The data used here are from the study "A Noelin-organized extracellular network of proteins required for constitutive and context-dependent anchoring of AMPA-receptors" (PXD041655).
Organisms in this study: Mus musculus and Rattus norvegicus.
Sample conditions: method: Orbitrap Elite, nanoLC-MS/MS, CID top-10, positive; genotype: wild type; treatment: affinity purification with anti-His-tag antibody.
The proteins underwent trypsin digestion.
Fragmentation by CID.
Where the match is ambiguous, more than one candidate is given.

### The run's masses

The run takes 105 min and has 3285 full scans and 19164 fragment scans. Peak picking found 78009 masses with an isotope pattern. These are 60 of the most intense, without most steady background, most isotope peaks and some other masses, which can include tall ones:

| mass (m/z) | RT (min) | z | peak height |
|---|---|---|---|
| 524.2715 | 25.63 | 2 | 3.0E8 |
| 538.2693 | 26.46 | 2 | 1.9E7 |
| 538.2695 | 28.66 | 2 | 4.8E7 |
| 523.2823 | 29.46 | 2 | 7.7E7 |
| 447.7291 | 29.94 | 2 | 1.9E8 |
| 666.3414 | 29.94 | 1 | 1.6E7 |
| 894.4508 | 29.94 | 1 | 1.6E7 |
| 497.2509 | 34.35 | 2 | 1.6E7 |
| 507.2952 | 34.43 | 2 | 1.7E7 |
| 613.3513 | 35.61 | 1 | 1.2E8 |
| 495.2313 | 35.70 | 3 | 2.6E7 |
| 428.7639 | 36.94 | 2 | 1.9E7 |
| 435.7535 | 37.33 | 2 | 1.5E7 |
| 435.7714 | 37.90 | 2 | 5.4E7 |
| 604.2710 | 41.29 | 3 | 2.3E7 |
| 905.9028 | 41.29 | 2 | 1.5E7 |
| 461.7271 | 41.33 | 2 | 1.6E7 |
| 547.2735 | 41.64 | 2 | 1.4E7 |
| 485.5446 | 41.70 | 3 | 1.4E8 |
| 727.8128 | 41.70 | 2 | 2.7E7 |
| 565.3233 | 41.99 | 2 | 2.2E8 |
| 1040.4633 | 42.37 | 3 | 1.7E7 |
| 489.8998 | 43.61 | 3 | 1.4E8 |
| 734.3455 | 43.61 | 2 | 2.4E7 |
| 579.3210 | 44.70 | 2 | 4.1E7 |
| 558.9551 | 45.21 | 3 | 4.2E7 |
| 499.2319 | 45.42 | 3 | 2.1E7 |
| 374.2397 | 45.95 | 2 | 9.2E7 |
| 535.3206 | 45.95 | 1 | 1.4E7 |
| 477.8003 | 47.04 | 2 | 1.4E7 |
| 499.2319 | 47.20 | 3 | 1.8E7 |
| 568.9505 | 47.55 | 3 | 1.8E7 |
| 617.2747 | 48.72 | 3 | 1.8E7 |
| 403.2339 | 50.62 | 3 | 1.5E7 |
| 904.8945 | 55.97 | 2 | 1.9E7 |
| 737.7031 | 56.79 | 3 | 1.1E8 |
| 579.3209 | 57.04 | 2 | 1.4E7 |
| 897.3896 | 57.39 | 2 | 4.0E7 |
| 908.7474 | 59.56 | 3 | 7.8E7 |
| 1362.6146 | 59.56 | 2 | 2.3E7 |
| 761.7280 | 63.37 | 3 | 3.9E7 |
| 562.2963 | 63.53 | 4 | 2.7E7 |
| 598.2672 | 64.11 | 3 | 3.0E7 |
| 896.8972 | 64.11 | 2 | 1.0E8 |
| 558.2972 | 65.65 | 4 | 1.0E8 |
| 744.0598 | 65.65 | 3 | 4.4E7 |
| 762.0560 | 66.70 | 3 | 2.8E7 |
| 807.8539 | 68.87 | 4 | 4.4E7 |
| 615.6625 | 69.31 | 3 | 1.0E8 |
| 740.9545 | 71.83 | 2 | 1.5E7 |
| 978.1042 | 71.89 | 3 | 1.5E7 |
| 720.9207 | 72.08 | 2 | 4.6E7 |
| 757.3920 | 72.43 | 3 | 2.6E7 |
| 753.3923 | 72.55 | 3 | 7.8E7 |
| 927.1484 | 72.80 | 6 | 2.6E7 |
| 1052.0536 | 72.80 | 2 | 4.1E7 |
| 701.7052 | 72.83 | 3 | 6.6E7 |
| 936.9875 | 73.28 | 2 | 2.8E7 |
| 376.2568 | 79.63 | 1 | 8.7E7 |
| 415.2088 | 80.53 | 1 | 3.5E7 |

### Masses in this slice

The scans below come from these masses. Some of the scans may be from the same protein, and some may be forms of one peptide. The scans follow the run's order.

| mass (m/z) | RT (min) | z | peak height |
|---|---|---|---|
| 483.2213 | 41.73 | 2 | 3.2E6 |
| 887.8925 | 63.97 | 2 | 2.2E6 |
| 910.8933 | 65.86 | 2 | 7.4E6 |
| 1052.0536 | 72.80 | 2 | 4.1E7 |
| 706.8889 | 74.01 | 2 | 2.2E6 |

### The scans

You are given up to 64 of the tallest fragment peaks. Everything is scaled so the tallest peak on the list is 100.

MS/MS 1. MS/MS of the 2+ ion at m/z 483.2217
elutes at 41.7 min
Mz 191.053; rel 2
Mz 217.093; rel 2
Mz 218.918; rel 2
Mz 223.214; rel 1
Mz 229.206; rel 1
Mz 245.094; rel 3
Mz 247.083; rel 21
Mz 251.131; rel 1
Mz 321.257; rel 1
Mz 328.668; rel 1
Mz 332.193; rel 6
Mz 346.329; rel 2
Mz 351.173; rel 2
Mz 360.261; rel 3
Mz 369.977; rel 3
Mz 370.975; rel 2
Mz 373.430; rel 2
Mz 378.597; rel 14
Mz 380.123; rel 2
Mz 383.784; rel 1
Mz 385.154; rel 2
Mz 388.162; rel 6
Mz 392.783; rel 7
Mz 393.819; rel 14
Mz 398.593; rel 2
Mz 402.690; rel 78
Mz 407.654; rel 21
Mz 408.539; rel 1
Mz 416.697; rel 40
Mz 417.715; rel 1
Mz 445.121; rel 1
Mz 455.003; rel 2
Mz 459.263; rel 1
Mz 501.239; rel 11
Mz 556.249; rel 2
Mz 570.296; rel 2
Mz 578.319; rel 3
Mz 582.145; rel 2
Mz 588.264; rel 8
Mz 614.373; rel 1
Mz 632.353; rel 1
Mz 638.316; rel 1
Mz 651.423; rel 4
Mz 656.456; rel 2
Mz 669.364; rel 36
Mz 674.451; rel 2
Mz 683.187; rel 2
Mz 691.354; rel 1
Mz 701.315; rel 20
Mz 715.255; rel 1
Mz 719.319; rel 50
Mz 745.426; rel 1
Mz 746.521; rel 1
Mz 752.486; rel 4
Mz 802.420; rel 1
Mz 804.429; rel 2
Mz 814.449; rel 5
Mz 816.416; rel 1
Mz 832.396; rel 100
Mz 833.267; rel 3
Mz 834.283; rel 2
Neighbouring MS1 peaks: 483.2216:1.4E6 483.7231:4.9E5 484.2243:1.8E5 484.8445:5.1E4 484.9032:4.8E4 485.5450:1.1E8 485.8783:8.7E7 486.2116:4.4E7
First choice: YSHISMLD
Posterior probability: 0.95
Assigned peaks:
Mz 191.053; rel 2; annotation n/a
Mz 217.093; rel 2; annotation n/a
Mz 218.918; rel 2; annotation n/a
Mz 223.214; rel 1; annotation n/a
Mz 229.206; rel 1; annotation n/a
Mz 245.094; rel 3; annotation n/a
Mz 247.083; rel 21; annotation n/a
Mz 251.131; rel 1; annotation b4(2+)
Mz 321.257; rel 1; annotation n/a
Mz 328.668; rel 1; annotation n/a
Mz 332.193; rel 6; annotation n/a
Mz 346.329; rel 2; annotation n/a
Mz 351.173; rel 2; annotation n/a
Mz 360.261; rel 3; annotation n/a
Mz 369.977; rel 3; annotation n/a
Mz 370.975; rel 2; annotation n/a
Mz 373.430; rel 2; annotation n/a
Mz 378.597; rel 14; annotation n/a
Mz 380.123; rel 2; annotation n/a
Mz 383.784; rel 1; annotation n/a
Mz 385.154; rel 2; annotation n/a
Mz 388.162; rel 6; annotation b3
Mz 392.783; rel 7; annotation n/a
Mz 393.819; rel 14; annotation n/a
Mz 398.593; rel 2; annotation n/a
Mz 402.690; rel 78; annotation n/a
Mz 407.654; rel 21; annotation n/a
Mz 408.539; rel 1; annotation n/a
Mz 416.697; rel 40; annotation b7(2+)
Mz 417.715; rel 1; annotation n/a
Mz 445.121; rel 1; annotation n/a
Mz 455.003; rel 2; annotation n/a
Mz 459.263; rel 1; annotation n/a
Mz 501.239; rel 11; annotation b4
Mz 556.249; rel 2; annotation n/a
Mz 570.296; rel 2; annotation n/a
Mz 578.319; rel 3; annotation n/a
Mz 582.145; rel 2; annotation n/a
Mz 588.264; rel 8; annotation b5
Mz 614.373; rel 1; annotation n/a
Mz 632.353; rel 1; annotation n/a
Mz 638.316; rel 1; annotation n/a
Mz 651.423; rel 4; annotation n/a
Mz 656.456; rel 2; annotation n/a
Mz 669.364; rel 36; annotation n/a
Mz 674.451; rel 2; annotation n/a
Mz 683.187; rel 2; annotation n/a
Mz 691.354; rel 1; annotation n/a
Mz 701.315; rel 20; annotation b6-H2O
Mz 715.255; rel 1; annotation n/a
Mz 719.319; rel 50; annotation b6
Mz 745.426; rel 1; annotation n/a
Mz 746.521; rel 1; annotation n/a
Mz 752.486; rel 4; annotation n/a
Mz 802.420; rel 1; annotation n/a
Mz 804.429; rel 2; annotation n/a
Mz 814.449; rel 5; annotation n/a
Mz 816.416; rel 1; annotation n/a
Mz 832.396; rel 100; annotation b7
Mz 833.267; rel 3; annotation n/a
Mz 834.283; rel 2; annotation n/a

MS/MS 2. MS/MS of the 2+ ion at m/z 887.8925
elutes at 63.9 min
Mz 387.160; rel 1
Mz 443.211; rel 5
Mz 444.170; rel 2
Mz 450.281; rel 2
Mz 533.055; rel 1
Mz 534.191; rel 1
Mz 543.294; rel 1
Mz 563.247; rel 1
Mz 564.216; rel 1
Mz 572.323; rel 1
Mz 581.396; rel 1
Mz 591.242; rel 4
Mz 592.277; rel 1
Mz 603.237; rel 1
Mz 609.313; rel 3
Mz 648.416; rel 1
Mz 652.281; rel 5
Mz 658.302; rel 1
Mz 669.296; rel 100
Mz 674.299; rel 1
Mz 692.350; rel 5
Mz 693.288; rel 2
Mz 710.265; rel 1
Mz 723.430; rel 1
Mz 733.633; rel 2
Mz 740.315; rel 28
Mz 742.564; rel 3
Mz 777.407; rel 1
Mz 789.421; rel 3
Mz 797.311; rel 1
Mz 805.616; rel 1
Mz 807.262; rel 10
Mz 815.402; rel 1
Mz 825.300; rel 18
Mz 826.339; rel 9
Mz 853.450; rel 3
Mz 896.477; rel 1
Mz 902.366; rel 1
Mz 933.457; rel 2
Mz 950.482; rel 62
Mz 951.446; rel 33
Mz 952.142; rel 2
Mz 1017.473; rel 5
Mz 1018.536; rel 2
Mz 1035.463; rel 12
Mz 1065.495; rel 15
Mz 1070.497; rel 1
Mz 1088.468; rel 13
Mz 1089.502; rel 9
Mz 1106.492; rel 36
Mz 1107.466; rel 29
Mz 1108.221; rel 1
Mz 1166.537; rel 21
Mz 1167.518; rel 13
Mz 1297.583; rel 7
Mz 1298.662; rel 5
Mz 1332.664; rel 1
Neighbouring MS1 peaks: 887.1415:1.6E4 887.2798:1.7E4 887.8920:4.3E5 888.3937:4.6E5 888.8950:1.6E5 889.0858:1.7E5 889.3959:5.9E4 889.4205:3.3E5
First choice: FGSWMTDPLAPEGD[Dehydrated]NR
Posterior probability: 0.75
Other possibilities: FGSWMTDPLAPE[Dehydrated]GDNR [0.10]
The fragments leave the site open.
Assigned peaks for the leading candidate:
Mz 387.160; rel 1; annotation n/a
Mz 443.211; rel 5; annotation y4
Mz 444.170; rel 2; annotation n/a
Mz 450.281; rel 2; annotation n/a
Mz 533.055; rel 1; annotation n/a
Mz 534.191; rel 1; annotation n/a
Mz 543.294; rel 1; annotation n/a
Mz 563.247; rel 1; annotation n/a
Mz 564.216; rel 1; annotation n/a
Mz 572.323; rel 1; annotation n/a
Mz 581.396; rel 1; annotation n/a
Mz 591.242; rel 4; annotation b5-H2O
Mz 592.277; rel 1; annotation n/a
Mz 603.237; rel 1; annotation n/a
Mz 609.313; rel 3; annotation n/a
Mz 648.416; rel 1; annotation n/a
Mz 652.281; rel 5; annotation y6-NH3
Mz 658.302; rel 1; annotation n/a
Mz 669.296; rel 100; annotation y6
Mz 674.299; rel 1; annotation n/a
Mz 692.350; rel 5; annotation n/a
Mz 693.288; rel 2; annotation n/a
Mz 710.265; rel 1; annotation n/a
Mz 723.430; rel 1; annotation n/a
Mz 733.633; rel 2; annotation n/a
Mz 740.315; rel 28; annotation y7
Mz 742.564; rel 3; annotation n/a
Mz 777.407; rel 1; annotation n/a
Mz 789.421; rel 3; annotation n/a
Mz 797.311; rel 1; annotation n/a
Mz 805.616; rel 1; annotation n/a
Mz 807.262; rel 10; annotation n/a
Mz 815.402; rel 1; annotation n/a
Mz 825.300; rel 18; annotation b7
Mz 826.339; rel 9; annotation n/a
Mz 853.450; rel 3; annotation n/a
Mz 896.477; rel 1; annotation n/a
Mz 902.366; rel 1; annotation n/a
Mz 933.457; rel 2; annotation y9-NH3
Mz 950.482; rel 62; annotation y9
Mz 951.446; rel 33; annotation n/a
Mz 952.142; rel 2; annotation n/a
Mz 1017.473; rel 5; annotation b9-H2O
Mz 1018.536; rel 2; annotation n/a
Mz 1035.463; rel 12; annotation b9
Mz 1065.495; rel 15; annotation y10
Mz 1070.497; rel 1; annotation n/a
Mz 1088.468; rel 13; annotation b10-H2O
Mz 1089.502; rel 9; annotation n/a
Mz 1106.492; rel 36; annotation b10
Mz 1107.466; rel 29; annotation n/a
Mz 1108.221; rel 1; annotation n/a
Mz 1166.537; rel 21; annotation y11
Mz 1167.518; rel 13; annotation n/a
Mz 1297.583; rel 7; annotation y12
Mz 1298.662; rel 5; annotation n/a
Mz 1332.664; rel 1; annotation n/a

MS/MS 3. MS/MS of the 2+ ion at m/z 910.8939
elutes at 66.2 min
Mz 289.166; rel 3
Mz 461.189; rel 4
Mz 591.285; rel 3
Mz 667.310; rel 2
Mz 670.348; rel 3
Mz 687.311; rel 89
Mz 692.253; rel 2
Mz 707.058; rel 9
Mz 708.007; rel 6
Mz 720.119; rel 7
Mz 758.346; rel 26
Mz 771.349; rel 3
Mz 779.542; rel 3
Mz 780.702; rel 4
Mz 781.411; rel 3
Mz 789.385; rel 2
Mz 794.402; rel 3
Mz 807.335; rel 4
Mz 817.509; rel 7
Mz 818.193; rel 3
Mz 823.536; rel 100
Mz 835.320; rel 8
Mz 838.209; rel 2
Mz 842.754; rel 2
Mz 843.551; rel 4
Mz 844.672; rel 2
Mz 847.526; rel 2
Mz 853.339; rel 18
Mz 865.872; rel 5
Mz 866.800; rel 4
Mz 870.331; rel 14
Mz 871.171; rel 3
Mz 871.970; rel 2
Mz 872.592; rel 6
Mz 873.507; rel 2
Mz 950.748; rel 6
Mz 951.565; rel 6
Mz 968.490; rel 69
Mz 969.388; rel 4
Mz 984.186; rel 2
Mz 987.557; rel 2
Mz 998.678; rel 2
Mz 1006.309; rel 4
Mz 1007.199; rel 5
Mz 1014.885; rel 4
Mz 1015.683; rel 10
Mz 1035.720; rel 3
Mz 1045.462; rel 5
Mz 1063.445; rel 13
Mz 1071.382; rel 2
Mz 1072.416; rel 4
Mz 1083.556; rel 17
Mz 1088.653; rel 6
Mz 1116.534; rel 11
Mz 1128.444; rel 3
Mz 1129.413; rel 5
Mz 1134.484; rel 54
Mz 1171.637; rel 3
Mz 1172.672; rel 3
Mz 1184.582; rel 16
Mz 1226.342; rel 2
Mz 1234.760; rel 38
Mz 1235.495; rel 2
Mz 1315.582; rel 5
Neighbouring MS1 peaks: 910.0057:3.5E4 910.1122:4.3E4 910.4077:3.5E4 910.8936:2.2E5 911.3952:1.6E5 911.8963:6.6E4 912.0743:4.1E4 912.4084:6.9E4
First choice: no reliable match

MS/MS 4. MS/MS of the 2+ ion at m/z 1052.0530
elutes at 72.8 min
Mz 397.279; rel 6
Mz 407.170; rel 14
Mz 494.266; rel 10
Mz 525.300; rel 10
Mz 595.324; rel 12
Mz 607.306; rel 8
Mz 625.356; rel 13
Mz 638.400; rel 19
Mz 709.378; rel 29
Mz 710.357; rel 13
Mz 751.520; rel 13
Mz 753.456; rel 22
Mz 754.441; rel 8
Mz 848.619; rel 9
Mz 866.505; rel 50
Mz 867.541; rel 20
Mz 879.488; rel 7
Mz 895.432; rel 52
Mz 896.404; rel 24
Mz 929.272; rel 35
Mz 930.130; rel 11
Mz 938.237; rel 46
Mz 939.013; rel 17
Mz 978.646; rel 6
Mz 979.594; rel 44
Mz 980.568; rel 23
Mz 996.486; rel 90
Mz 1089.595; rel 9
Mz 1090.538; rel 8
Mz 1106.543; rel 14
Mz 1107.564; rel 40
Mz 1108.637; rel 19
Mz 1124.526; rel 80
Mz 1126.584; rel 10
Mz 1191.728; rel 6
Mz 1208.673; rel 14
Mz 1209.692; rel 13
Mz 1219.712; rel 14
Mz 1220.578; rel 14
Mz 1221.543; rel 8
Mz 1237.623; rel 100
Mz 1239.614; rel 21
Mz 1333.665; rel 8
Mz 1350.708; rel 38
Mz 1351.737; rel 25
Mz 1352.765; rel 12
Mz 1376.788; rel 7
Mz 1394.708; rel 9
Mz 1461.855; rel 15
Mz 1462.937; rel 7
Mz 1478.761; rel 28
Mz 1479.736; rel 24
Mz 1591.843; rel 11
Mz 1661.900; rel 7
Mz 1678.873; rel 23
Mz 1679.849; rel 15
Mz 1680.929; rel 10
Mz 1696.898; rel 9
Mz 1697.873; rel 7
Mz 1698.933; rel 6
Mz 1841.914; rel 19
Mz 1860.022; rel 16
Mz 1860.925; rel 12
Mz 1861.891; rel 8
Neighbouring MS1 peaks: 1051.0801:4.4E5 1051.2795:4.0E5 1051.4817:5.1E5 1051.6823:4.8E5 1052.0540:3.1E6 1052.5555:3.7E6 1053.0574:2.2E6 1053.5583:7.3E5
First choice: LDPVSLQILQTWNTSYPK
Posterior probability: 0.99
Assigned peaks:
Mz 397.279; rel 6; annotation n/a
Mz 407.170; rel 14; annotation n/a
Mz 494.266; rel 10; annotation y4
Mz 525.300; rel 10; annotation int. PVSLQ
Mz 595.324; rel 12; annotation y5
Mz 607.306; rel 8; annotation n/a
Mz 625.356; rel 13; annotation b6
Mz 638.400; rel 19; annotation n/a
Mz 709.378; rel 29; annotation y6
Mz 710.357; rel 13; annotation n/a
Mz 751.520; rel 13; annotation n/a
Mz 753.456; rel 22; annotation n/a
Mz 754.441; rel 8; annotation n/a
Mz 848.619; rel 9; annotation n/a
Mz 866.505; rel 50; annotation b8
Mz 867.541; rel 20; annotation n/a
Mz 879.488; rel 7; annotation n/a
Mz 895.432; rel 52; annotation y7
Mz 896.404; rel 24; annotation n/a
Mz 929.272; rel 35; annotation n/a
Mz 930.130; rel 11; annotation n/a
Mz 938.237; rel 46; annotation n/a
Mz 939.013; rel 17; annotation n/a
Mz 978.646; rel 6; annotation n/a
Mz 979.594; rel 44; annotation b9
Mz 980.568; rel 23; annotation n/a
Mz 996.486; rel 90; annotation y8
Mz 1089.595; rel 9; annotation b10-H2O
Mz 1090.538; rel 8; annotation n/a
Mz 1106.543; rel 14; annotation y9-H2O
Mz 1107.564; rel 40; annotation n/a
Mz 1108.637; rel 19; annotation n/a
Mz 1124.526; rel 80; annotation y9
Mz 1126.584; rel 10; annotation n/a
Mz 1191.728; rel 6; annotation n/a
Mz 1208.673; rel 14; annotation b11
Mz 1209.692; rel 13; annotation b11 iso1
Mz 1219.712; rel 14; annotation n/a
Mz 1220.578; rel 14; annotation y10-NH3
Mz 1221.543; rel 8; annotation n/a
Mz 1237.623; rel 100; annotation y10
Mz 1239.614; rel 21; annotation n/a
Mz 1333.665; rel 8; annotation y11-NH3
Mz 1350.708; rel 38; annotation y11
Mz 1351.737; rel 25; annotation n/a
Mz 1352.765; rel 12; annotation n/a
Mz 1376.788; rel 7; annotation b12-H2O
Mz 1394.708; rel 9; annotation n/a
Mz 1461.855; rel 15; annotation n/a
Mz 1462.937; rel 7; annotation n/a
Mz 1478.761; rel 28; annotation y12
Mz 1479.736; rel 24; annotation n/a
Mz 1591.843; rel 11; annotation y13
Mz 1661.900; rel 7; annotation y14-NH3
Mz 1678.873; rel 23; annotation y14
Mz 1679.849; rel 15; annotation b15-NH3
Mz 1680.929; rel 10; annotation n/a
Mz 1696.898; rel 9; annotation b15
Mz 1697.873; rel 7; annotation n/a
Mz 1698.933; rel 6; annotation n/a
Mz 1841.914; rel 19; annotation b16-H2O
Mz 1860.022; rel 16; annotation b16
Mz 1860.925; rel 12; annotation n/a
Mz 1861.891; rel 8; annotation n/a

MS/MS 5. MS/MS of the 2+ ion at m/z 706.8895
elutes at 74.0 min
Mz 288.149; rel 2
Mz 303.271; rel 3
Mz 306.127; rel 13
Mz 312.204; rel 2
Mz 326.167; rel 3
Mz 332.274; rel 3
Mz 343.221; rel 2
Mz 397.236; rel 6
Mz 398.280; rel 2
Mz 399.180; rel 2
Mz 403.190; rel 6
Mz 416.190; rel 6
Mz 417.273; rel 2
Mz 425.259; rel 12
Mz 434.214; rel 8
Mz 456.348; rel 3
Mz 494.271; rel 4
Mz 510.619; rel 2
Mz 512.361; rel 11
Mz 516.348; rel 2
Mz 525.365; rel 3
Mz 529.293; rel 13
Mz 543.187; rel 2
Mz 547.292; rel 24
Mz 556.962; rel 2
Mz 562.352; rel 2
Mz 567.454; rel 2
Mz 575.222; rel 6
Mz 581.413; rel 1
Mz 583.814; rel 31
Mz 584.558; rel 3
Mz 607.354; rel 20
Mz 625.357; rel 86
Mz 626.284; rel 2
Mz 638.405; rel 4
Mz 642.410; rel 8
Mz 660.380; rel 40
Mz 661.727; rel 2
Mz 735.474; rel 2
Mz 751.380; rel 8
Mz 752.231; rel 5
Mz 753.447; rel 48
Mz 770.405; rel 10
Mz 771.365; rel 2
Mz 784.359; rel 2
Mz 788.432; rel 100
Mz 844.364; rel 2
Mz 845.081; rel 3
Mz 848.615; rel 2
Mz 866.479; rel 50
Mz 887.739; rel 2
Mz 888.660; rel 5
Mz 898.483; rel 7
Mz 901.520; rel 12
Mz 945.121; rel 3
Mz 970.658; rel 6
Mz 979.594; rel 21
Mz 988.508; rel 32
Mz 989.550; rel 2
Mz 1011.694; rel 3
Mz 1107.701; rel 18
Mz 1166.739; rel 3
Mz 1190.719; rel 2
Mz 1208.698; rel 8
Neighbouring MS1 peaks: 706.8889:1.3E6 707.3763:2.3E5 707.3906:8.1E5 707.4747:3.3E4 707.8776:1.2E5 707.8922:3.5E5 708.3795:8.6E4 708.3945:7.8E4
Against scan 4, this peptide measures about 690.33 Da lighter. Recurring here: scan 4's b6, b9 and b11. Shifted by that mass: scan 4's y10 to 547.292 (y4 here), y11 to 660.380 (y5 here), y12 to 788.432 (y6 here), y13 to 901.520 (y7 here).
First choice: LDPVSLQILQTW
Posterior probability: 0.99
Assigned peaks:
Mz 288.149; rel 2; annotation n/a
Mz 303.271; rel 3; annotation n/a
Mz 306.127; rel 13; annotation n/a
Mz 312.204; rel 2; annotation n/a
Mz 326.167; rel 3; annotation b3
Mz 332.274; rel 3; annotation n/a
Mz 343.221; rel 2; annotation n/a
Mz 397.236; rel 6; annotation n/a
Mz 398.280; rel 2; annotation n/a
Mz 399.180; rel 2; annotation n/a
Mz 403.190; rel 6; annotation n/a
Mz 416.190; rel 6; annotation y3-H2O
Mz 417.273; rel 2; annotation n/a
Mz 425.259; rel 12; annotation n/a
Mz 434.214; rel 8; annotation y3
Mz 456.348; rel 3; annotation n/a
Mz 494.271; rel 4; annotation b5-H2O
Mz 510.619; rel 2; annotation n/a
Mz 512.361; rel 11; annotation n/a
Mz 516.348; rel 2; annotation n/a
Mz 525.365; rel 3; annotation n/a
Mz 529.293; rel 13; annotation y4-H2O
Mz 543.187; rel 2; annotation n/a
Mz 547.292; rel 24; annotation y4
Mz 556.962; rel 2; annotation n/a
Mz 562.352; rel 2; annotation n/a
Mz 567.454; rel 2; annotation n/a
Mz 575.222; rel 6; annotation n/a
Mz 581.413; rel 1; annotation n/a
Mz 583.814; rel 31; annotation n/a
Mz 584.558; rel 3; annotation n/a
Mz 607.354; rel 20; annotation b6-H2O
Mz 625.357; rel 86; annotation b6
Mz 626.284; rel 2; annotation n/a
Mz 638.405; rel 4; annotation n/a
Mz 642.410; rel 8; annotation n/a
Mz 660.380; rel 40; annotation y5
Mz 661.727; rel 2; annotation n/a
Mz 735.474; rel 2; annotation n/a
Mz 751.380; rel 8; annotation n/a
Mz 752.231; rel 5; annotation n/a
Mz 753.447; rel 48; annotation n/a
Mz 770.405; rel 10; annotation y6-H2O
Mz 771.365; rel 2; annotation n/a
Mz 784.359; rel 2; annotation n/a
Mz 788.432; rel 100; annotation y6
Mz 844.364; rel 2; annotation n/a
Mz 845.081; rel 3; annotation n/a
Mz 848.615; rel 2; annotation n/a
Mz 866.479; rel 50; annotation b8
Mz 887.739; rel 2; annotation n/a
Mz 888.660; rel 5; annotation n/a
Mz 898.483; rel 7; annotation n/a
Mz 901.520; rel 12; annotation y7
Mz 945.121; rel 3; annotation n/a
Mz 970.658; rel 6; annotation n/a
Mz 979.594; rel 21; annotation b9
Mz 988.508; rel 32; annotation n/a
Mz 989.550; rel 2; annotation n/a
Mz 1011.694; rel 3; annotation n/a
Mz 1107.701; rel 18; annotation n/a
Mz 1166.739; rel 3; annotation n/a
Mz 1190.719; rel 2; annotation b11-H2O
Mz 1208.698; rel 8; annotation b11

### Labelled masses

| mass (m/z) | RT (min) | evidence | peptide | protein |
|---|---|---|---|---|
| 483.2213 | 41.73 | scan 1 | YSHISMLD | Olfm1 (or a close relative) |
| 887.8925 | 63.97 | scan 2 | FGSWMTDPLAPEGD[Dehydrated]NR (site uncertain) | Olfm1 |
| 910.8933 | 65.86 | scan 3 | unassigned | - |
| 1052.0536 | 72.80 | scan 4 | LDPVSLQILQTWNTSYPK | Olfm1 |
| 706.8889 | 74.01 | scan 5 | LDPVSLQILQTW | Olfm1 |

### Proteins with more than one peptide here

- Scans 1, 2, 4 and 5: 4 peptides of Noelin (Olfm1, O88998). These scans cover residues 246-261, 382-399 and 446-453 of its 485 residues. 1 of the peptides could also come from a close relative.